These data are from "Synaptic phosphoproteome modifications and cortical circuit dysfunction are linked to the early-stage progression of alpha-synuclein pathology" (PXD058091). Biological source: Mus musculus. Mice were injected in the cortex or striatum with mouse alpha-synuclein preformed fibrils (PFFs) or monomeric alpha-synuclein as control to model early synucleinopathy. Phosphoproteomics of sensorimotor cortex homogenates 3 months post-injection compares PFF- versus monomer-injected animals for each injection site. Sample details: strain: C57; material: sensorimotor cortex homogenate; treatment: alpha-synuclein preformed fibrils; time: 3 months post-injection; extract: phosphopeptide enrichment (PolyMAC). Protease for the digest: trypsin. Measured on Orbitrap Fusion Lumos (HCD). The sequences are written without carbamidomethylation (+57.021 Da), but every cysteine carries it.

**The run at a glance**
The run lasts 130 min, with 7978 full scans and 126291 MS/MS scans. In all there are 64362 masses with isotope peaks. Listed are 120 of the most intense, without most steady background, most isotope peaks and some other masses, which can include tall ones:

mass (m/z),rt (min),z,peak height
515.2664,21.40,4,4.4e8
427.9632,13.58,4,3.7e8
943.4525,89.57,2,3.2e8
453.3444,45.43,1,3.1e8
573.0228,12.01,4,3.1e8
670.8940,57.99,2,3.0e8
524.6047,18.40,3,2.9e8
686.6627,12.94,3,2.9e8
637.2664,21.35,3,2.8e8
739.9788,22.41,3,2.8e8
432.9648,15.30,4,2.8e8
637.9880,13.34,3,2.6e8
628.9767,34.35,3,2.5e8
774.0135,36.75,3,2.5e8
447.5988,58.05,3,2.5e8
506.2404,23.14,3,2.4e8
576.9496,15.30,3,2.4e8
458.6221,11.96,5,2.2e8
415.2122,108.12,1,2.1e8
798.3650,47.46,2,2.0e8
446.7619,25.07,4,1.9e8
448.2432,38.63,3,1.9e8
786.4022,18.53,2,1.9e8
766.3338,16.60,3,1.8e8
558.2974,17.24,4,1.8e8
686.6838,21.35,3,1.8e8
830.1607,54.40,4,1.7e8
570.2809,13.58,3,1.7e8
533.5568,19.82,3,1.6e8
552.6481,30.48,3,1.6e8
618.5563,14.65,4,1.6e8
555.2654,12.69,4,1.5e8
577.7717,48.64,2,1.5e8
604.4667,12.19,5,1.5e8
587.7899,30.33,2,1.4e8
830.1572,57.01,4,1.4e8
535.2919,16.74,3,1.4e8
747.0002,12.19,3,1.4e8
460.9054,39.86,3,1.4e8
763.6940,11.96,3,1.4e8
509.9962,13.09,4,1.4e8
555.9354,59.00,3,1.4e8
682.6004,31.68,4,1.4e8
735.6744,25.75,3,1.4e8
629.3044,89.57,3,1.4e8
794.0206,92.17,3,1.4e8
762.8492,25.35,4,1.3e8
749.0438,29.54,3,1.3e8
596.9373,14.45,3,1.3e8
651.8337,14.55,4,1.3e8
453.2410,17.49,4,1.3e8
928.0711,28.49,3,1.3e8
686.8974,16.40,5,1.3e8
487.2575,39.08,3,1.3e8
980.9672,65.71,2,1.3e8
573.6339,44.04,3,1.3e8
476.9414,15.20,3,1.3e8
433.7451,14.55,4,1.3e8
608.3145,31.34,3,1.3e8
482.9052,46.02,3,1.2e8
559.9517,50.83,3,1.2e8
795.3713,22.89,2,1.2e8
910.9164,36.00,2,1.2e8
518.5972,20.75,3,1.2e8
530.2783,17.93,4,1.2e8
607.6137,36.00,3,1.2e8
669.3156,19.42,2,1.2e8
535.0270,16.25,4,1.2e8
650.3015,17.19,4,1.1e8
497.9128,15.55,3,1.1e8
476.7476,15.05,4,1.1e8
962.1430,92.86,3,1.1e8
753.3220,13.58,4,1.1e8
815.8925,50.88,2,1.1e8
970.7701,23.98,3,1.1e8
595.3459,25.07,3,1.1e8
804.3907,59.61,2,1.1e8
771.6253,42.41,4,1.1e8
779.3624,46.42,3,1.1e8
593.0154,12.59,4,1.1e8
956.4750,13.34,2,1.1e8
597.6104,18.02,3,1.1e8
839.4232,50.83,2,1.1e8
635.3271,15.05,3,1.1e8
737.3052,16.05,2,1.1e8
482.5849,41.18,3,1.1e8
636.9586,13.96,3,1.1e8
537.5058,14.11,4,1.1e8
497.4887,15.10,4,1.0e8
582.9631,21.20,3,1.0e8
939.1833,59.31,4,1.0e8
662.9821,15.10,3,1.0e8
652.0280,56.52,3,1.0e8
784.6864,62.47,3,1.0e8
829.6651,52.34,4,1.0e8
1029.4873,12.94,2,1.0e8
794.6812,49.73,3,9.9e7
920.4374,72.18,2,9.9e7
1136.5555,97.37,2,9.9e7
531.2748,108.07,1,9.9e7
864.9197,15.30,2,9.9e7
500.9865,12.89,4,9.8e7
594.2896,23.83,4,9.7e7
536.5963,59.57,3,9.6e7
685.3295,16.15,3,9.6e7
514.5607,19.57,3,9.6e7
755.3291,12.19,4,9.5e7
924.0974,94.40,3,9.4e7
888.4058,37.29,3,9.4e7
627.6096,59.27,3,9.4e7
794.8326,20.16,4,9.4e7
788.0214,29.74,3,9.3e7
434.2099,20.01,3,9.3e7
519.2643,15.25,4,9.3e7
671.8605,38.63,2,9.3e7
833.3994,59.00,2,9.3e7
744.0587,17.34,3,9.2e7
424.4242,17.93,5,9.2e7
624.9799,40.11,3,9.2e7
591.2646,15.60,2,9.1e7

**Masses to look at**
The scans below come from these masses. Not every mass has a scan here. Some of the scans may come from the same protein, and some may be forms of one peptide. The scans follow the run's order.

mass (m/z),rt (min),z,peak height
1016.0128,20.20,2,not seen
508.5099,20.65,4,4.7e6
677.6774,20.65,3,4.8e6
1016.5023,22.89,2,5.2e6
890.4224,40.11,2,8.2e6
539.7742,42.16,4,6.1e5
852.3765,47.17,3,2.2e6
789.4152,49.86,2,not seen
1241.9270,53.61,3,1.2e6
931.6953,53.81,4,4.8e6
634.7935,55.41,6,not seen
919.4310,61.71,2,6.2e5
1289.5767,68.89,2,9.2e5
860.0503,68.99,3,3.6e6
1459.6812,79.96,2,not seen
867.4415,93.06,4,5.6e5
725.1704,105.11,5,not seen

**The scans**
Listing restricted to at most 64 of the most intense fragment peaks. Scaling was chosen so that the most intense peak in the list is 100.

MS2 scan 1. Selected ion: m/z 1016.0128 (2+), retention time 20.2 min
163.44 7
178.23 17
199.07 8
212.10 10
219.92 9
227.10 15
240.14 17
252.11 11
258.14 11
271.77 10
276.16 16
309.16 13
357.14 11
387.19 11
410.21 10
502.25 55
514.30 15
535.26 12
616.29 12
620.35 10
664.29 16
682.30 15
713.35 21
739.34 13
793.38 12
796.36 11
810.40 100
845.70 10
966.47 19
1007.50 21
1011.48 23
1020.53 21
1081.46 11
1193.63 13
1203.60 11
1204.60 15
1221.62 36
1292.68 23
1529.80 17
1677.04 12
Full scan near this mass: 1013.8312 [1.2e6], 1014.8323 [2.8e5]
Peptide call: DTGTLNHGSKPLPPNPEEK
ID confidence: 0.90
Fragment ions:
163.44 7 n/a
178.23 17 n/a
199.07 8 b2-H2O
212.10 10 n/a
219.92 9 n/a
227.10 15 int. PE
240.14 17 n/a
252.11 11 int. NH
258.14 11 y2-H2O
271.77 10 n/a
276.16 16 y2
309.16 13 int. PPN
357.14 11 b4-H2O
387.19 11 y3-H2O
410.21 10 int. HGSK
502.25 55 y4
514.30 15 n/a
535.26 12 n/a
616.29 12 y5
620.35 10 n/a
664.29 16 int. PPNPEE
682.30 15 n/a
713.35 21 y6
739.34 13 b7
793.38 12 y7-NH3
796.36 11 b8
810.40 100 y7
845.70 10 n/a
966.47 19 n/a
1007.50 21 p-NH3^2
1011.48 23 b10
1020.53 21 y9
1081.46 11 n/a
1193.63 13 a12
1203.60 11 b12-H2O
1204.60 15 b12-NH3
1221.62 36 b12
1292.68 23 y12
1529.80 17 n/a
1677.04 12 n/a

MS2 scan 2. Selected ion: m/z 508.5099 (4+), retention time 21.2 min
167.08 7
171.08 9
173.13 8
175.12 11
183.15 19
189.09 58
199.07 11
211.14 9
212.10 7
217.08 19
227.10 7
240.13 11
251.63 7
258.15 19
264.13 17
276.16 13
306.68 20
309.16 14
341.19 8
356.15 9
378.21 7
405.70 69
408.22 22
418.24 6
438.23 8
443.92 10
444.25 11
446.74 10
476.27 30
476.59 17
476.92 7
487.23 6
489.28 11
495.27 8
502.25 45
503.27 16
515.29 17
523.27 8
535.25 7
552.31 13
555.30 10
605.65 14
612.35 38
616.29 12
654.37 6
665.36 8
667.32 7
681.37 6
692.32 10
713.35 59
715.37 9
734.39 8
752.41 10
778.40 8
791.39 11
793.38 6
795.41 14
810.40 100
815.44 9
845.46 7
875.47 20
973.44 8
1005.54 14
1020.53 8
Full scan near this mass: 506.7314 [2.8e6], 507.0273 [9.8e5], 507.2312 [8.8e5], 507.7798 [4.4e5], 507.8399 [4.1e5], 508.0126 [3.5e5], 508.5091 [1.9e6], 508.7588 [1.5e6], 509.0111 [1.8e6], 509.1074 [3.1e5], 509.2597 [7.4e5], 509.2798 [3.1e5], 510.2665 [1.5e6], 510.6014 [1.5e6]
Same neutral mass as scan 1, in a different charge state. The peaks in common include that scan's y2, y4, y5, y6, y7 and y9.
Peptide call: DTGTLNHGSKPLPPNPEEK
ID confidence: 0.90
Fragment ions:
167.08 7 n/a
171.08 9 n/a
173.13 8 n/a
175.12 11 n/a
183.15 19 int. PL-CO
189.09 58 a2
199.07 11 b2-H2O
211.14 9 int. PL
212.10 7 int. PN
217.08 19 b2
227.10 7 int. PE
240.13 11 n/a
251.63 7 y4^2
258.15 19 y2-H2O
264.13 17 n/a
276.16 13 y2
306.68 20 n/a
309.16 14 int. PPN
341.19 8 n/a
356.15 9 int. PEE
378.21 7 n/a
405.70 69 y7^2
408.22 22 n/a
418.24 6 n/a
438.23 8 n/a
443.92 10 n/a
444.25 11 n/a
446.74 10 n/a
476.27 30 n/a
476.59 17 n/a
476.92 7 n/a
487.23 6 n/a
489.28 11 n/a
495.27 8 n/a
502.25 45 y4
503.27 16 n/a
515.29 17 n/a
523.27 8 n/a
535.25 7 int. PPNPE
552.31 13 n/a
555.30 10 n/a
605.65 14 y17^3
612.35 38 n/a
616.29 12 y5
654.37 6 n/a
665.36 8 n/a
667.32 7 n/a
681.37 6 n/a
692.32 10 n/a
713.35 59 y6
715.37 9 n/a
734.39 8 n/a
752.41 10 n/a
778.40 8 n/a
791.39 11 n/a
793.38 6 y7-NH3
795.41 14 n/a
810.40 100 y7
815.44 9 n/a
845.46 7 n/a
875.47 20 n/a
973.44 8 n/a
1005.54 14 n/a
1020.53 8 y9

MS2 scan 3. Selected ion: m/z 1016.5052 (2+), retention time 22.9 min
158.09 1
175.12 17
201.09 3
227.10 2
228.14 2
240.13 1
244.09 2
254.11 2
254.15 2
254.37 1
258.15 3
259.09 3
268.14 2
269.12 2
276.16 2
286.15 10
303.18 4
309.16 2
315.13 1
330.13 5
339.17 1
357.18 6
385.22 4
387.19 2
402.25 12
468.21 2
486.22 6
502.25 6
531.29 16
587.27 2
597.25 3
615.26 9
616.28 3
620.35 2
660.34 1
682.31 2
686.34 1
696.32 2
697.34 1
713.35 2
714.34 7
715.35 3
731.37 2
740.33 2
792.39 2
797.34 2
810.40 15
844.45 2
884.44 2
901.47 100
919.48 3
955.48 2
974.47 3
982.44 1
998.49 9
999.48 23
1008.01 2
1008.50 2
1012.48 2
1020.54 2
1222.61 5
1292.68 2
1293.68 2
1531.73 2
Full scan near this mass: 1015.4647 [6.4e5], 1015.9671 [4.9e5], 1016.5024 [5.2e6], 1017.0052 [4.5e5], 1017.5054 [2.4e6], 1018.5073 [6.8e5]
Compared with scan 1, the neutral mass is about 0.98 Da heavier. The peaks in common include scan 1's y2, y4, y6, y7, y9 and y12. Shifted by that mass: scan 1's b7 to 740.33, b8 to 797.34, b10 to 1012.48, b12 to 1222.61.
Peptide call: DTGTLN(+0.98)HGSKPLPPNPEEK
ID confidence: 0.75
Fragment ions:
158.09 1 n/a
175.12 17 n/a
201.09 3 n/a
227.10 2 n/a
228.14 2 n/a
240.13 1 n/a
244.09 2 n/a
254.11 2 n/a
254.15 2 n/a
254.37 1 n/a
258.15 3 y2-H2O
259.09 3 n/a
268.14 2 n/a
269.12 2 n/a
276.16 2 y2
286.15 10 n/a
303.18 4 n/a
309.16 2 n/a
315.13 1 n/a
330.13 5 n/a
339.17 1 n/a
357.18 6 n/a
385.22 4 n/a
387.19 2 y3-H2O
402.25 12 n/a
468.21 2 n/a
486.22 6 n/a
502.25 6 y4
531.29 16 n/a
587.27 2 n/a
597.25 3 n/a
615.26 9 n/a
616.28 3 n/a
620.35 2 n/a
660.34 1 b13^2
682.31 2 n/a
686.34 1 n/a
696.32 2 y6-NH3
697.34 1 n/a
713.35 2 y6
714.34 7 n/a
715.35 3 n/a
731.37 2 n/a
740.33 2 b7
792.39 2 y7-H2O
797.34 2 b8
810.40 15 y7
844.45 2 n/a
884.44 2 n/a
901.47 100 n/a
919.48 3 n/a
955.48 2 n/a
974.47 3 n/a
982.44 1 n/a
998.49 9 n/a
999.48 23 n/a
1008.01 2 p-NH3^2
1008.50 2 n/a
1012.48 2 b10
1020.54 2 y9
1222.61 5 b12
1292.68 2 y12
1293.68 2 y12 M+1
1531.73 2 n/a

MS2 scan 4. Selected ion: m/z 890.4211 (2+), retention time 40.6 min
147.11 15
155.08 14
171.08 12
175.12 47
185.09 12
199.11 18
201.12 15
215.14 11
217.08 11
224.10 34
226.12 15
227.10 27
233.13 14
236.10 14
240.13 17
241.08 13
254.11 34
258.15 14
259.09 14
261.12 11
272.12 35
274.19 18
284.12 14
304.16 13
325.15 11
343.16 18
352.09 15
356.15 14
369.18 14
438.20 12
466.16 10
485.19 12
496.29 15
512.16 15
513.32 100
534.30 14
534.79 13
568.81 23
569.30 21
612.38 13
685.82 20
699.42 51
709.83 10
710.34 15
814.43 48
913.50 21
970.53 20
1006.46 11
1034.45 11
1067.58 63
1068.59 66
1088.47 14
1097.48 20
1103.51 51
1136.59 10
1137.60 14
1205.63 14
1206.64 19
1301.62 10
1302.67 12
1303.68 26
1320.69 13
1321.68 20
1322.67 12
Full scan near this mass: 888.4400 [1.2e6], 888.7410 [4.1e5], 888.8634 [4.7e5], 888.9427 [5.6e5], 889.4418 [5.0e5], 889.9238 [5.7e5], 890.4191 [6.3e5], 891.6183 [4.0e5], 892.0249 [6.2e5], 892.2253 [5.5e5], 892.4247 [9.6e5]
Peptide call: TSTAPSS(+79.97)PGVDSVPLQR selected as M+1
ID confidence: 0.95
Fragment ions:
147.11 15 n/a
155.08 14 n/a
171.08 12 b2-H2O
175.12 47 y1
185.09 12 n/a
199.11 18 n/a
201.12 15 n/a
215.14 11 n/a
217.08 11 n/a
224.10 34 n/a
226.12 15 n/a
227.10 27 n/a
233.13 14 n/a
236.10 14 n/a
240.13 17 n/a
241.08 13 n/a
254.11 34 n/a
258.15 14 n/a
259.09 14 n/a
261.12 11 n/a
272.12 35 b3-H2O
274.19 18 n/a
284.12 14 n/a
304.16 13 n/a
325.15 11 n/a
343.16 18 b4-H2O
352.09 15 int. PSS(+79.97)
356.15 14 n/a
369.18 14 n/a
438.20 12 n/a
466.16 10 n/a
485.19 12 n/a
496.29 15 y4-NH3
512.16 15 n/a
513.32 100 y4
534.30 14 y10^2
534.79 13 n/a
568.81 23 y11-H3PO4^2
569.30 21 n/a
612.38 13 y5
685.82 20 n/a
699.42 51 y6
709.83 10 y13^2
710.34 15 y13^2 M+1
814.43 48 y7
913.50 21 y8
970.53 20 y9
1006.46 11 n/a
1034.45 11 n/a
1067.58 63 y10
1068.59 66 y10 M+1
1088.47 14 n/a
1097.48 20 n/a
1103.51 51 n/a
1136.59 10 y11-H3PO4
1137.60 14 y11-H3PO4 M+1
1205.63 14 n/a
1206.64 19 n/a
1301.62 10 n/a
1302.67 12 n/a
1303.68 26 n/a
1320.69 13 y13-H3PO4
1321.68 20 y13-H3PO4 M+1
1322.67 12 n/a

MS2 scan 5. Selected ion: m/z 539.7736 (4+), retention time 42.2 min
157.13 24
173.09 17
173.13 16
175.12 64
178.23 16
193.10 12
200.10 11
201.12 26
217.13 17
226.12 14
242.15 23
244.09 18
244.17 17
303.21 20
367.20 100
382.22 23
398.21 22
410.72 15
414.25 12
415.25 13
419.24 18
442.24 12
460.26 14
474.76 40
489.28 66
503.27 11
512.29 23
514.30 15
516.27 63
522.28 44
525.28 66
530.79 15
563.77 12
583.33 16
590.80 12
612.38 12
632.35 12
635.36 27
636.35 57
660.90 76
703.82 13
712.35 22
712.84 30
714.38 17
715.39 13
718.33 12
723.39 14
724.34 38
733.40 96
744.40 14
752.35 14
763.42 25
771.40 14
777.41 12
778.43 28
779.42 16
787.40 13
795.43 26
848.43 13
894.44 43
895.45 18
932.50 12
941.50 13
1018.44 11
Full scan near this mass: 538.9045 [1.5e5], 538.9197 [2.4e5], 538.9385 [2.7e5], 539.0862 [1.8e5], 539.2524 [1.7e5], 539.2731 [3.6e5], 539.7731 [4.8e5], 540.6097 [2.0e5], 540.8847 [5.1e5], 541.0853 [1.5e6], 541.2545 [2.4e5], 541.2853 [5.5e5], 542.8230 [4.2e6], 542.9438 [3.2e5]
Peptide call: DRLHLQGQTMQDPFGEKR
ID confidence: 0.99
Fragment ions:
157.13 24 n/a
173.09 17 n/a
173.13 16 n/a
175.12 64 y1
178.23 16 n/a
193.10 12 n/a
200.10 11 n/a
201.12 26 n/a
217.13 17 n/a
226.12 14 n/a
242.15 23 int. LQ
244.09 18 int. QD
244.17 17 n/a
303.21 20 y2
367.20 100 y6^2
382.22 23 b6^2
398.21 22 n/a
410.72 15 b7^2
414.25 12 y3-H2O
415.25 13 n/a
419.24 18 n/a
442.24 12 n/a
460.26 14 n/a
474.76 40 b8^2
489.28 66 y4
503.27 11 n/a
512.29 23 n/a
514.30 15 n/a
516.27 63 b9-H2O^2
522.28 44 b4
525.28 66 b9^2
530.79 15 n/a
563.77 12 n/a
583.33 16 n/a
590.80 12 b10^2
612.38 12 n/a
632.35 12 n/a
635.36 27 b5
636.35 57 y5
660.90 76 n/a
703.82 13 b12-NH3^2
712.35 22 b12^2
712.84 30 b12^2 M+1
714.38 17 n/a
715.39 13 y6-H2O
718.33 12 n/a
723.39 14 n/a
724.34 38 n/a
733.40 96 y6
744.40 14 n/a
752.35 14 b13-NH3^2
763.42 25 b6
771.40 14 n/a
777.41 12 n/a
778.43 28 n/a
779.42 16 n/a
787.40 13 n/a
795.43 26 n/a
848.43 13 y7
894.44 43 n/a
895.45 18 n/a
932.50 12 n/a
941.50 13 n/a
1018.44 11 n/a

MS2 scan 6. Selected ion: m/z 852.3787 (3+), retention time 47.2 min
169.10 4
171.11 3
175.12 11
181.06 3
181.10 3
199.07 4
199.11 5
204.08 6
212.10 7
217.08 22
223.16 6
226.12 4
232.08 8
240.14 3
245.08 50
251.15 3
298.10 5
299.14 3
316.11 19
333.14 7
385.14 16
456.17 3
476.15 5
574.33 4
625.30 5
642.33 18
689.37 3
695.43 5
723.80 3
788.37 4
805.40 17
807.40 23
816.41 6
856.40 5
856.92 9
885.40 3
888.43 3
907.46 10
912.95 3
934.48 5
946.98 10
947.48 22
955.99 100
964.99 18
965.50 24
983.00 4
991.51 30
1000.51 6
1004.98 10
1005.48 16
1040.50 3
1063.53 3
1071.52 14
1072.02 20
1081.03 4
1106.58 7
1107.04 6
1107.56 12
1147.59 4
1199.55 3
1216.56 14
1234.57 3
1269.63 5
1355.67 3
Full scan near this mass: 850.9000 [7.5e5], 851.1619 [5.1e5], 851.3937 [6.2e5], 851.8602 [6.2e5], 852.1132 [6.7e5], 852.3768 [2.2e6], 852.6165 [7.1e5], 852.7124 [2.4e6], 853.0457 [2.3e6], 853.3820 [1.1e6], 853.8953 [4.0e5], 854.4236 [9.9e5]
Peptide call: DEACAPTVGALRPCAT(+79.97)YPQQNR
ID confidence: 0.95
Fragment ions:
169.10 4 int. AP
171.11 3 int. PT-CO
175.12 11 y1
181.06 3 n/a
181.10 3 int. PT-H2O
199.07 4 n/a
199.11 5 int. PT
204.08 6 int. AC-CO
212.10 7 n/a
217.08 22 a2
223.16 6 n/a
226.12 4 int. PQ
232.08 8 int. AC
240.14 3 n/a
245.08 50 b2
251.15 3 n/a
298.10 5 b3-H2O
299.14 3 n/a
316.11 19 b3
333.14 7 n/a
385.14 16 n/a
456.17 3 n/a
476.15 5 b4
574.33 4 n/a
625.30 5 y5-NH3
642.33 18 y5
689.37 3 n/a
695.43 5 n/a
723.80 3 n/a
788.37 4 y6-NH3
805.40 17 y6
807.40 23 y14-H3PO4^2
816.41 6 n/a
856.40 5 y14^2
856.92 9 n/a
885.40 3 n/a
888.43 3 y7-H3PO4
907.46 10 y16-H3PO4^2
912.95 3 n/a
934.48 5 n/a
946.98 10 n/a
947.48 22 n/a
955.99 100 y17-H3PO4^2
964.99 18 n/a
965.50 24 n/a
983.00 4 n/a
991.51 30 y18-H3PO4^2
1000.51 6 n/a
1004.98 10 y17^2
1005.48 16 y17^2 M+1
1040.50 3 y18^2
1063.53 3 n/a
1071.52 14 y19-H3PO4^2
1072.02 20 y19-H3PO4^2 M+1
1081.03 4 n/a
1106.58 7 n/a
1107.04 6 y20-H3PO4^2
1107.56 12 n/a
1147.59 4 n/a
1199.55 3 n/a
1216.56 14 y10-H3PO4
1234.57 3 n/a
1269.63 5 n/a
1355.67 3 n/a

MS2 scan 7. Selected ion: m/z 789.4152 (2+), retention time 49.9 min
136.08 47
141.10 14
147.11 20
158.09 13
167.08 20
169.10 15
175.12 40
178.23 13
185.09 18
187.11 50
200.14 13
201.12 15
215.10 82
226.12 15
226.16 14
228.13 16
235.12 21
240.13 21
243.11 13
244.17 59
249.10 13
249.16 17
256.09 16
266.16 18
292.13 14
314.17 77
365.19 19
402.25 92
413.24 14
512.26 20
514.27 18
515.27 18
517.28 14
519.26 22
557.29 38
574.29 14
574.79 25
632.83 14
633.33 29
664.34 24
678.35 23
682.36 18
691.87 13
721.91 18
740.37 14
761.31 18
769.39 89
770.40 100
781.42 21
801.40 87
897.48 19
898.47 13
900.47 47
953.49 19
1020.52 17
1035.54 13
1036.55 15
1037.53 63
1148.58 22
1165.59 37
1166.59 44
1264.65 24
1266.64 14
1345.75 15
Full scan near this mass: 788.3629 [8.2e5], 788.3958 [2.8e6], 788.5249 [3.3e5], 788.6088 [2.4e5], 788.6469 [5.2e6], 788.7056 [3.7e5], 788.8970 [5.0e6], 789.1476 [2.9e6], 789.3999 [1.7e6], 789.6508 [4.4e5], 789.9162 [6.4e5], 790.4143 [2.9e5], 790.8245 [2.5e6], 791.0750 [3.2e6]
Peptide call: DVVVQHVHFDGLGR
ID confidence: 0.99
Fragment ions:
136.08 47 n/a
141.10 14 n/a
147.11 20 n/a
158.09 13 y1-NH3
167.08 20 n/a
169.10 15 n/a
175.12 40 y1
178.23 13 n/a
185.09 18 n/a
187.11 50 a2
200.14 13 int. VQ-CO
201.12 15 n/a
215.10 82 b2
226.12 15 n/a
226.16 14 n/a
228.13 16 int. VQ
235.12 21 n/a
240.13 21 n/a
243.11 13 n/a
244.17 59 n/a
249.10 13 n/a
249.16 17 n/a
256.09 16 n/a
266.16 18 n/a
292.13 14 n/a
314.17 77 b3
365.19 19 int. VQH
402.25 92 y4
413.24 14 b4
512.26 20 n/a
514.27 18 n/a
515.27 18 n/a
517.28 14 y5
519.26 22 y9^2
557.29 38 n/a
574.29 14 y10-H2O^2
574.79 25 y10-NH3^2
632.83 14 y11^2
633.33 29 n/a
664.34 24 y6
678.35 23 b6
682.36 18 y12^2
691.87 13 n/a
721.91 18 n/a
740.37 14 n/a
761.31 18 n/a
769.39 89 n/a
770.40 100 n/a
781.42 21 n/a
801.40 87 y7
897.48 19 n/a
898.47 13 n/a
900.47 47 y8
953.49 19 n/a
1020.52 17 y9-NH3
1035.54 13 n/a
1036.55 15 n/a
1037.53 63 y9
1148.58 22 y10-NH3
1165.59 37 y10
1166.59 44 y10 M+1
1264.65 24 y11
1266.64 14 n/a
1345.75 15 n/a

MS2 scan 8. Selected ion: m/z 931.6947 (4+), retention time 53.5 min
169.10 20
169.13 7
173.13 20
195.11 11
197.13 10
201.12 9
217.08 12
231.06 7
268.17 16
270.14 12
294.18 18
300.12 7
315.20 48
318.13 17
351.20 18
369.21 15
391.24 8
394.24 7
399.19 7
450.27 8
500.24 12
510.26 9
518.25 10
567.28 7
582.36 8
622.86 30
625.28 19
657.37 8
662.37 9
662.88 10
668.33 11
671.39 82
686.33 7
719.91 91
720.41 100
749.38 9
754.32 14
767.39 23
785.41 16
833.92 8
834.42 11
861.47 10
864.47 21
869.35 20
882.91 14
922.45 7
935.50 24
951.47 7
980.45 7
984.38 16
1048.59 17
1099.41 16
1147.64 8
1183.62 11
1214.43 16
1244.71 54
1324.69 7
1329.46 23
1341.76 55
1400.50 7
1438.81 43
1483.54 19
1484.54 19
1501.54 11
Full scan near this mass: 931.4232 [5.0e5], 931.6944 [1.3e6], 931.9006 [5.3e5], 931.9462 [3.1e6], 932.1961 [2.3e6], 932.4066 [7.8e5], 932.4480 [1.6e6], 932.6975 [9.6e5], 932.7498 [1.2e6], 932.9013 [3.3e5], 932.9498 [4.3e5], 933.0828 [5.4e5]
Peptide call: TVSETPAVPPVSEDEDDDDDATPPPVIAPRPEHTK
ID confidence: 0.90
Fragment ions:
169.10 20 int. PA
169.13 7 int. VP-CO
173.13 20 a2
195.11 11 int. PP
197.13 10 int. VP
201.12 9 b2
217.08 12 int. SE
231.06 7 int. DD
268.17 16 int. PAV
270.14 12 b3-H2O
294.18 18 int. VPP
300.12 7 int. SET-H2O
315.20 48 n/a
318.13 17 int. SET
351.20 18 n/a
369.21 15 int. TPAV
391.24 8 int. PPPV
394.24 7 n/a
399.19 7 b4-H2O
450.27 8 n/a
500.24 12 b5-H2O
510.26 9 int. PPVSE
518.25 10 b5
567.28 7 n/a
582.36 8 n/a
622.86 30 y11^2
625.28 19 int. PPVSED
657.37 8 n/a
662.37 9 n/a
662.88 10 y12-NH3^2
668.33 11 b7-H2O
671.39 82 y12^2
686.33 7 b7
719.91 91 y13^2
720.41 100 y13^2 M+1
749.38 9 n/a
754.32 14 n/a
767.39 23 b8-H2O
785.41 16 b8
833.92 8 n/a
834.42 11 n/a
861.47 10 n/a
864.47 21 y7
869.35 20 n/a
882.91 14 n/a
922.45 7 n/a
935.50 24 y8
951.47 7 n/a
980.45 7 y27^3
984.38 16 n/a
1048.59 17 y9
1099.41 16 n/a
1147.64 8 y10
1183.62 11 n/a
1214.43 16 n/a
1244.71 54 y11
1324.69 7 n/a
1329.46 23 n/a
1341.76 55 y12
1400.50 7 n/a
1438.81 43 y13
1483.54 19 n/a
1484.54 19 n/a
1501.54 11 n/a

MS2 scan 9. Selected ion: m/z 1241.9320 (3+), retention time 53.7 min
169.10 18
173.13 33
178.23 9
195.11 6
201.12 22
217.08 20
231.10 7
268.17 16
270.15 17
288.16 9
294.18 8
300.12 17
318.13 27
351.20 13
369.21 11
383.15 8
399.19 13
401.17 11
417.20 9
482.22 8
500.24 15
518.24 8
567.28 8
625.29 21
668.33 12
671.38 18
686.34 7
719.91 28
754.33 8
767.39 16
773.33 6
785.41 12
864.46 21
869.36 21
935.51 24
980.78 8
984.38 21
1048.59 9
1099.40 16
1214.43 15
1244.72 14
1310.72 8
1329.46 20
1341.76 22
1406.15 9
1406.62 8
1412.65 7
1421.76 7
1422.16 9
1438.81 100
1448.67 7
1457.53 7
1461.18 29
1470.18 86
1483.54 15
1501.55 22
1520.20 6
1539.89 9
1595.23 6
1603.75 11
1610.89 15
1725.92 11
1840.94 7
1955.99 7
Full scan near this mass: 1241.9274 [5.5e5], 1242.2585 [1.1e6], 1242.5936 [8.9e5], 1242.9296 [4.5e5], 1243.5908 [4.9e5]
The same neutral mass as scan 8, at another charge and at about the same time. Recurring here: scan 8's y7, y8, y9, y11, y12, y12^2, y13 and y13^2.
Peptide call: TVSETPAVPPVSEDEDDDDDATPPPVIAPRPEHTK
ID confidence: 0.90
Fragment ions:
169.10 18 int. PA
173.13 33 a2
178.23 9 n/a
195.11 6 int. PP
201.12 22 b2
217.08 20 int. SE
231.10 7 int. ET
268.17 16 int. PAV
270.15 17 b3-H2O
288.16 9 b3
294.18 8 n/a
300.12 17 int. SET-H2O
318.13 27 int. SET
351.20 13 n/a
369.21 11 int. TPAV
383.15 8 n/a
399.19 13 b4-H2O
401.17 11 n/a
417.20 9 b4
482.22 8 n/a
500.24 15 b5-H2O
518.24 8 b5
567.28 8 n/a
625.29 21 int. PPVSED
668.33 12 b7-H2O
671.38 18 y12^2
686.34 7 b7
719.91 28 y13^2
754.33 8 n/a
767.39 16 b8-H2O
773.33 6 n/a
785.41 12 b8
864.46 21 y7
869.36 21 n/a
935.51 24 y8
980.78 8 n/a
984.38 21 n/a
1048.59 9 y9
1099.40 16 n/a
1214.43 15 n/a
1244.72 14 y11
1310.72 8 n/a
1329.46 20 n/a
1341.76 22 y12
1406.15 9 n/a
1406.62 8 n/a
1412.65 7 y26-H2O^2
1421.76 7 y13-NH3
1422.16 9 n/a
1438.81 100 y13
1448.67 7 n/a
1457.53 7 n/a
1461.18 29 y27-H2O^2
1470.18 86 y27^2
1483.54 15 n/a
1501.55 22 n/a
1520.20 6 n/a
1539.89 9 y14
1595.23 6 y30-NH3^2
1603.75 11 y30^2
1610.89 15 y15
1725.92 11 y16
1840.94 7 y17
1955.99 7 y18

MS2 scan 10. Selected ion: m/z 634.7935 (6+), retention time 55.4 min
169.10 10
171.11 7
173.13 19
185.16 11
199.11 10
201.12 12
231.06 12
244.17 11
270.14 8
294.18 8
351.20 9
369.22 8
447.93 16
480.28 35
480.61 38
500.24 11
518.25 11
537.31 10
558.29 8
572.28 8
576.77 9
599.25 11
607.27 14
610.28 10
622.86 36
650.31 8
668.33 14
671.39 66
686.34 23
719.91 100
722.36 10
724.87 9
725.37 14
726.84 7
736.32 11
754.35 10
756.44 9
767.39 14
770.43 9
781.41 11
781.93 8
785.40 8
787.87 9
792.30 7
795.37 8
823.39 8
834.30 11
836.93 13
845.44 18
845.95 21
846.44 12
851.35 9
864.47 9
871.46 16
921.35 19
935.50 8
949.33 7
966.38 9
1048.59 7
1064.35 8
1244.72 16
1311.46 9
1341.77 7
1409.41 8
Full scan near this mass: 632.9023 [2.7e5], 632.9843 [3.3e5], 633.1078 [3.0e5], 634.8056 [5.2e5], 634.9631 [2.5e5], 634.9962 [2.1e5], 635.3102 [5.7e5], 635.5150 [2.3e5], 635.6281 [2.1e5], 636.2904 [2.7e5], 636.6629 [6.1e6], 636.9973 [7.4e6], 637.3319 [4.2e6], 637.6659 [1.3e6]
Against scan 9, this peptide measures about 79.94 Da heavier. Recurring here: that scan's b8, y7, y8, y9, y11, y12, y12^2 and y13^2.
Peptide call: TVSETPAVPPVS(+79.97)EDEDDDDDATPPPVIAPRPEHTK
ID confidence: 0.80
Close rivals: TVSETPAVPPVSEDEDDDDDAT(+79.97)PPPVIAPRPEHTK (0.10)
The peaks do not settle the modification site.
Fragment ions under the best match:
169.10 10 int. PA
171.11 7 int. AV
173.13 19 a2
185.16 11 n/a
199.11 10 int. TP
201.12 12 b2
231.06 12 int. DD
244.17 11 n/a
270.14 8 b3-H2O
294.18 8 int. VPP
351.20 9 n/a
369.22 8 int. TPAV
447.93 16 y12^3
480.28 35 y13^3
480.61 38 y13^3 M+1
500.24 11 b5-H2O
518.25 11 b5
537.31 10 n/a
558.29 8 n/a
572.28 8 n/a
576.77 9 n/a
599.25 11 n/a
607.27 14 n/a
610.28 10 n/a
622.86 36 y11^2
650.31 8 n/a
668.33 14 b7-H2O
671.39 66 y12^2
686.34 23 b7
719.91 100 y13^2
722.36 10 n/a
724.87 9 n/a
725.37 14 n/a
726.84 7 n/a
736.32 11 n/a
754.35 10 n/a
756.44 9 n/a
767.39 14 b8-H2O
770.43 9 y14^2
781.41 11 n/a
781.93 8 n/a
785.40 8 b8
787.87 9 n/a
792.30 7 n/a
795.37 8 n/a
823.39 8 n/a
834.30 11 n/a
836.93 13 n/a
845.44 18 n/a
845.95 21 n/a
846.44 12 n/a
851.35 9 n/a
864.47 9 y7
871.46 16 n/a
921.35 19 n/a
935.50 8 y8
949.33 7 n/a
966.38 9 n/a
1048.59 7 y9
1064.35 8 n/a
1244.72 16 y11
1311.46 9 n/a
1341.77 7 y12
1409.41 8 n/a

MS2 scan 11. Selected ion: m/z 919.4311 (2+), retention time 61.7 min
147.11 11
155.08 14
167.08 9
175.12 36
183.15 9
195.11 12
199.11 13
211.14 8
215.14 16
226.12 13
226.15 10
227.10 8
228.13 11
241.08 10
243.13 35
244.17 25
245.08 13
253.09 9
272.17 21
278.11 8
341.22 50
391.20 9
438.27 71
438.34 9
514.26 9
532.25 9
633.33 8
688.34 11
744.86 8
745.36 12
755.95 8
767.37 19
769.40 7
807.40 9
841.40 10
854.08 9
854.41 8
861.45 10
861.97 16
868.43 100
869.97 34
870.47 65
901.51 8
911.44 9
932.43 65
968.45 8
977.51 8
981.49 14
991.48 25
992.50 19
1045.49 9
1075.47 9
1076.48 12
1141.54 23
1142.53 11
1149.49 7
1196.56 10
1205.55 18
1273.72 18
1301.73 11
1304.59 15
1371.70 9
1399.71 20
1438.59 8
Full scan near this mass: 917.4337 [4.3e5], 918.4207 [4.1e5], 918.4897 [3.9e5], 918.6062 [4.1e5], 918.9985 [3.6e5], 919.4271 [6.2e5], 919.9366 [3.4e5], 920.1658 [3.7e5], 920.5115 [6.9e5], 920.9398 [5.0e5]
Peptide call: LELNYCIPM(+15.99)GVQGGDR
ID confidence: 0.85
Fragment ions:
147.11 11 n/a
155.08 14 n/a
167.08 9 n/a
175.12 36 y1
183.15 9 n/a
195.11 12 n/a
199.11 13 n/a
211.14 8 n/a
215.14 16 a2
226.12 13 n/a
226.15 10 n/a
227.10 8 n/a
228.13 11 n/a
241.08 10 n/a
243.13 35 b2
244.17 25 n/a
245.08 13 n/a
253.09 9 n/a
272.17 21 n/a
278.11 8 n/a
341.22 50 n/a
391.20 9 n/a
438.27 71 n/a
438.34 9 n/a
514.26 9 n/a
532.25 9 y5
633.33 8 b5
688.34 11 y7
744.86 8 n/a
745.36 12 n/a
755.95 8 n/a
767.37 19 n/a
769.40 7 n/a
807.40 9 n/a
841.40 10 n/a
854.08 9 n/a
854.41 8 n/a
861.45 10 n/a
861.97 16 n/a
868.43 100 y9-CH4SO
869.97 34 n/a
870.47 65 n/a
901.51 8 n/a
911.44 9 n/a
932.43 65 y9
968.45 8 n/a
977.51 8 n/a
981.49 14 n/a
991.48 25 n/a
992.50 19 n/a
1045.49 9 y10
1075.47 9 n/a
1076.48 12 n/a
1141.54 23 y11-CH4SO
1142.53 11 n/a
1149.49 7 n/a
1196.56 10 n/a
1205.55 18 y11
1273.72 18 n/a
1301.73 11 n/a
1304.59 15 n/a
1371.70 9 n/a
1399.71 20 n/a
1438.59 8 n/a

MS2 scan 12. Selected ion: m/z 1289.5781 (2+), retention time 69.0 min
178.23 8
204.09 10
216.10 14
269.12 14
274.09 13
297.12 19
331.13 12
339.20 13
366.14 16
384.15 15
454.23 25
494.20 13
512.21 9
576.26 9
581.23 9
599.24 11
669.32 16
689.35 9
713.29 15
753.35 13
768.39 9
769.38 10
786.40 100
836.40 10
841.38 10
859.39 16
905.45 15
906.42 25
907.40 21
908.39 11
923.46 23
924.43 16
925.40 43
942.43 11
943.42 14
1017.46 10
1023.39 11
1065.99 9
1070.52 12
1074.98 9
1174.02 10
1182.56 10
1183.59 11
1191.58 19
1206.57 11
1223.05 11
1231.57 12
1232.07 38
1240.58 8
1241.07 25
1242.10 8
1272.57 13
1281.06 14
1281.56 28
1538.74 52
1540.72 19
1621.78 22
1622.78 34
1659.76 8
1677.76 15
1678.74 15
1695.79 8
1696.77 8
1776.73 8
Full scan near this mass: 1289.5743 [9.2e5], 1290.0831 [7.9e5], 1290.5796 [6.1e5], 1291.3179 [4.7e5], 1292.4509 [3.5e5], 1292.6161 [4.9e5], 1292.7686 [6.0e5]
Peptide call: QGGASQSDKT(+79.97)PEELFHPLGADSQV
ID confidence: 0.90
Fragment ions:
178.23 8 n/a
204.09 10 n/a
216.10 14 int. SQ
269.12 14 n/a
274.09 13 n/a
297.12 19 b4-NH3
331.13 12 int. QSD
339.20 13 int. PLGA
366.14 16 n/a
384.15 15 b5-NH3
454.23 25 int. PLGAD
494.20 13 n/a
512.21 9 b6-NH3
576.26 9 y6
581.23 9 n/a
599.24 11 b7-NH3
669.32 16 n/a
689.35 9 y7
713.29 15 b8-H2O
753.35 13 int. PEELFH
768.39 9 y8-H2O
769.38 10 y8-NH3
786.40 100 y8
836.40 10 n/a
841.38 10 b9-H2O
859.39 16 b9
905.45 15 y9-H2O
906.42 25 y9-NH3
907.40 21 n/a
908.39 11 n/a
923.46 23 y9
924.43 16 y16^2
925.40 43 n/a
942.43 11 b10-H3PO4
943.42 14 n/a
1017.46 10 n/a
1023.39 11 b10-NH3
1065.99 9 b20^2
1070.52 12 y10
1074.98 9 n/a
1174.02 10 n/a
1182.56 10 n/a
1183.59 11 n/a
1191.58 19 n/a
1206.57 11 n/a
1223.05 11 n/a
1231.57 12 n/a
1232.07 38 n/a
1240.58 8 p-H3PO4^2
1241.07 25 n/a
1242.10 8 n/a
1272.57 13 n/a
1281.06 14 p-NH3^2
1281.56 28 p-NH3^2 M+1
1538.74 52 y14
1540.72 19 n/a
1621.78 22 y15-H3PO4
1622.78 34 y15-H3PO4 M+1
1659.76 8 n/a
1677.76 15 n/a
1678.74 15 n/a
1695.79 8 n/a
1696.77 8 n/a
1776.73 8 n/a

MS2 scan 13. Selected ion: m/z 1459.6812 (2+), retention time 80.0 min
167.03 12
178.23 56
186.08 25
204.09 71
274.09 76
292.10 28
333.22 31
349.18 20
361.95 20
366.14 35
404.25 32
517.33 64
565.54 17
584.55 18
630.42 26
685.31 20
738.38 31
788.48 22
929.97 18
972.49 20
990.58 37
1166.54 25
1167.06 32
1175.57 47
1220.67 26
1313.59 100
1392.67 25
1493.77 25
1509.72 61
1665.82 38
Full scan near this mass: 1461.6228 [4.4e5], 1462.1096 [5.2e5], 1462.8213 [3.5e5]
Peptide call: NSSLS(+79.97)PGLNTSNGDGSETETTSAILASVK selected as M+1
ID confidence: 0.65
Close rivals: NS(+79.97)SLSPGLNTSN(+0.98)GDGSETETTSAILASVK (0.10); NSS(+79.97)LSPGLNTSNGDGSETETTSAILASVK selected as M+1 (0.05)
Fragment ions under the best match:
167.03 12 n/a
178.23 56 n/a
186.08 25 n/a
204.09 71 n/a
274.09 76 n/a
292.10 28 n/a
333.22 31 y3
349.18 20 n/a
361.95 20 n/a
366.14 35 n/a
404.25 32 y4
517.33 64 y5
565.54 17 n/a
584.55 18 n/a
630.42 26 y6
685.31 20 n/a
738.38 31 b8-H3PO4
788.48 22 y8
929.97 18 n/a
972.49 20 n/a
990.58 37 y10
1166.54 25 y24-NH3^2
1167.06 32 n/a
1175.57 47 n/a
1220.67 26 y12
1313.59 100 n/a
1392.67 25 n/a
1493.77 25 y15
1509.72 61 n/a
1665.82 38 y17

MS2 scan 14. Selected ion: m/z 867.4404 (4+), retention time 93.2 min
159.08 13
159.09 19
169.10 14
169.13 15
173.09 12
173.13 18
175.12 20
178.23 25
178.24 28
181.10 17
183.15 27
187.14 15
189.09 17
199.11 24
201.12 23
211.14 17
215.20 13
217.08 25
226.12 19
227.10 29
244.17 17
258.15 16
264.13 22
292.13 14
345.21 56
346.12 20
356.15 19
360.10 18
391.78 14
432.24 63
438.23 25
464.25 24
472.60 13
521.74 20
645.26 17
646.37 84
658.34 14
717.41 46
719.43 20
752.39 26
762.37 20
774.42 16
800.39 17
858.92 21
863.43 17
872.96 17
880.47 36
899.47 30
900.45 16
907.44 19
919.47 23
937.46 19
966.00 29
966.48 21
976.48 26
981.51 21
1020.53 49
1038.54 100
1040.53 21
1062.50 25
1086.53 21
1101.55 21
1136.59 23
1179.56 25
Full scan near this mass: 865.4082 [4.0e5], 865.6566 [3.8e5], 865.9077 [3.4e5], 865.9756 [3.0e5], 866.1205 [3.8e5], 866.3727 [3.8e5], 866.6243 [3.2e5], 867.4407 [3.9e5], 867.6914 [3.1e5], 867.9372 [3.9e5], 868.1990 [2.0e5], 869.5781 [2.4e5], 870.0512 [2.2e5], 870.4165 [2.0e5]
Peptide call: VTS(+79.97)PPTVQSTISSSPIHQLSSTIGTYATLSPTK
ID confidence: 0.60
Close rivals: VTSPPTVQSTISSS(+79.97)PIHQLSSTIGTYATLSPTK (0.10)
The peaks do not settle the modification site.
Fragment ions under the best match:
159.08 13 n/a
159.09 19 n/a
169.10 14 n/a
169.13 15 n/a
173.09 12 n/a
173.13 18 a2
175.12 20 n/a
178.23 25 n/a
178.24 28 n/a
181.10 17 n/a
183.15 27 n/a
187.14 15 n/a
189.09 17 n/a
199.11 24 n/a
201.12 23 b2
211.14 17 n/a
215.20 13 n/a
217.08 25 n/a
226.12 19 n/a
227.10 29 n/a
244.17 17 n/a
258.15 16 n/a
264.13 22 n/a
292.13 14 n/a
345.21 56 y3
346.12 20 n/a
356.15 19 n/a
360.10 18 n/a
391.78 14 n/a
432.24 63 y4
438.23 25 n/a
464.25 24 b5-H3PO4
472.60 13 n/a
521.74 20 n/a
645.26 17 b6-H2O
646.37 84 y6
658.34 14 n/a
717.41 46 y7
719.43 20 n/a
752.39 26 n/a
762.37 20 n/a
774.42 16 n/a
800.39 17 n/a
858.92 21 n/a
863.43 17 n/a
872.96 17 n/a
880.47 36 y8
899.47 30 n/a
900.45 16 n/a
907.44 19 n/a
919.47 23 n/a
937.46 19 n/a
966.00 29 n/a
966.48 21 n/a
976.48 26 n/a
981.51 21 y9
1020.53 49 y10-H2O
1038.54 100 y10
1040.53 21 n/a
1062.50 25 n/a
1086.53 21 n/a
1101.55 21 n/a
1136.59 23 n/a
1179.56 25 n/a

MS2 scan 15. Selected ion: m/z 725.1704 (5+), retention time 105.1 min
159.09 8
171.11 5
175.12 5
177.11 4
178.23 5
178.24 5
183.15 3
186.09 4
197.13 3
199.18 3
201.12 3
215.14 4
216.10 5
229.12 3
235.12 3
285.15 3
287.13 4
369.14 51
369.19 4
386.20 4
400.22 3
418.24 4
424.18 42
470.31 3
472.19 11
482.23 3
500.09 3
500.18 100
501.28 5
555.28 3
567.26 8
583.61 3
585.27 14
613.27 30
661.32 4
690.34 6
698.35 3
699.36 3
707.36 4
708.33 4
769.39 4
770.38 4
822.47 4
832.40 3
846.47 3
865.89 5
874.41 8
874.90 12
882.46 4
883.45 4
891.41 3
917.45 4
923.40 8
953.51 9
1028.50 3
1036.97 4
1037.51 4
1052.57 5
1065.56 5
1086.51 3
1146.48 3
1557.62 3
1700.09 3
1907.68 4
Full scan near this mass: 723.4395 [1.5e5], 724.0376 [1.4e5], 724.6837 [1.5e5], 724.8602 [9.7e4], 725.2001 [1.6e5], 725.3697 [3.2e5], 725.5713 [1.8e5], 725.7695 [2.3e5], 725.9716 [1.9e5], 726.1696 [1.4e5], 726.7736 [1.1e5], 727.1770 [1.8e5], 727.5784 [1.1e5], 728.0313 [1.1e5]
Peptide call: MPIIQDALAVLTNAVIIPHSGWENS(+79.97)PLQDDRK
ID confidence: 0.50
Close rivals: MPIIQDALAVLTNAVIIPHS(+79.97)GWENSPLQDDRK (0.05)
The peaks do not settle the modification site.
Fragment ions under the best match:
159.09 8 W immonium
171.11 5 n/a
175.12 5 n/a
177.11 4 n/a
178.23 5 n/a
178.24 5 n/a
183.15 3 n/a
186.09 4 n/a
197.13 3 n/a
199.18 3 n/a
201.12 3 n/a
215.14 4 n/a
216.10 5 n/a
229.12 3 n/a
235.12 3 n/a
285.15 3 n/a
287.13 4 n/a
369.14 51 n/a
369.19 4 n/a
386.20 4 n/a
400.22 3 n/a
418.24 4 y3
424.18 42 n/a
470.31 3 n/a
472.19 11 n/a
482.23 3 n/a
500.09 3 n/a
500.18 100 n/a
501.28 5 n/a
555.28 3 n/a
567.26 8 n/a
583.61 3 n/a
585.27 14 n/a
613.27 30 n/a
661.32 4 y5
690.34 6 n/a
698.35 3 b6
699.36 3 n/a
707.36 4 n/a
708.33 4 n/a
769.39 4 b7
770.38 4 n/a
822.47 4 n/a
832.40 3 n/a
846.47 3 n/a
865.89 5 n/a
874.41 8 y15-H3PO4^2
874.90 12 n/a
882.46 4 n/a
883.45 4 n/a
891.41 3 n/a
917.45 4 n/a
923.40 8 y15^2
953.51 9 b9
1028.50 3 n/a
1036.97 4 n/a
1037.51 4 n/a
1052.57 5 b10
1065.56 5 n/a
1086.51 3 n/a
1146.48 3 n/a
1557.62 3 n/a
1700.09 3 n/a
1907.68 4 n/a

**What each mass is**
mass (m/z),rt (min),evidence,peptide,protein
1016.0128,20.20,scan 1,DTGTLNHGSKPLPPNPEEK,Pak1
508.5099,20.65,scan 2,DTGTLNHGSKPLPPNPEEK,Pak1
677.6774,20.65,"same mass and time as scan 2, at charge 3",DTGTLNHGSKPLPPNPEEK,Pak1
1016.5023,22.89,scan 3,DTGTLN(+0.98)HGSKPLPPNPEEK (uncertain),"Pak1, if the peptide is right"
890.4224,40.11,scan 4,TSTAPSS(+79.97)PGVDSVPLQR selected as M+1,Ctnnd2
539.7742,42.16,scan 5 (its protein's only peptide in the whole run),DRLHLQGQTMQDPFGEKR,Ube2z (rests on one peptide)
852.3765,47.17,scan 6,DEACAPTVGALRPCAT(+79.97)YPQQNR,Otud7a
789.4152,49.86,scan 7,DVVVQHVHFDGLGR,Samm50
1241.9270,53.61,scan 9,TVSETPAVPPVSEDEDDDDDATPPPVIAPRPEHTK,a variant or close relative of Pak1
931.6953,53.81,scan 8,TVSETPAVPPVSEDEDDDDDATPPPVIAPRPEHTK,a variant or close relative of Pak1
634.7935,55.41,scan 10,TVSETPAVPPVS(+79.97)EDEDDDDDATPPPVIAPRPEHTK (site uncertain),a variant or close relative of Pak1
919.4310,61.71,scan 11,LELNYCIPM(+15.99)GVQGGDR,Samm50
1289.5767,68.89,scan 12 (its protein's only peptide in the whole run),QGGASQSDKT(+79.97)PEELFHPLGADSQV,Slc2a1 (rests on one peptide)
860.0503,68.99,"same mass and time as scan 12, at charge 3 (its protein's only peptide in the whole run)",QGGASQSDKT(+79.97)PEELFHPLGADSQV,Slc2a1 (rests on one peptide)
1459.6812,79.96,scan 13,NSSLS(+79.97)PGLNTSNGDGSETETTSAILASVK selected as M+1 (modification uncertain),Ctnnd2
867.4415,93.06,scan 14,VTS(+79.97)PPTVQSTISSSPIHQLSSTIGTYATLSPTK (uncertain),"Ctnnd2, if the peptide is right"
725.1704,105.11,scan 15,MPIIQDALAVLTNAVIIPHSGWENS(+79.97)PLQDDRK (uncertain),"Ctnnd2, if the peptide is right"

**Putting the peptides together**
- Scans 1, 2, 8, 9 and 10: 2 peptides of Serine/threonine-protein kinase PAK 1 (Pak1, O88643) or of its close relatives. Scan 3 may belong here too.
- Scans 4 and 13: 2 peptides of Catenin delta-2 (Ctnnd2, O35927). These scans cover residues 28-56 and 452-468 of its 1247 residues. Scans 14 and 15 may belong here too.
- Scans 7 and 11: 2 peptides of Sorting and assembly machinery component 50 homolog (Samm50, Q8BGH2). These scans cover residues 44-57 and 440-455 of its 469 residues.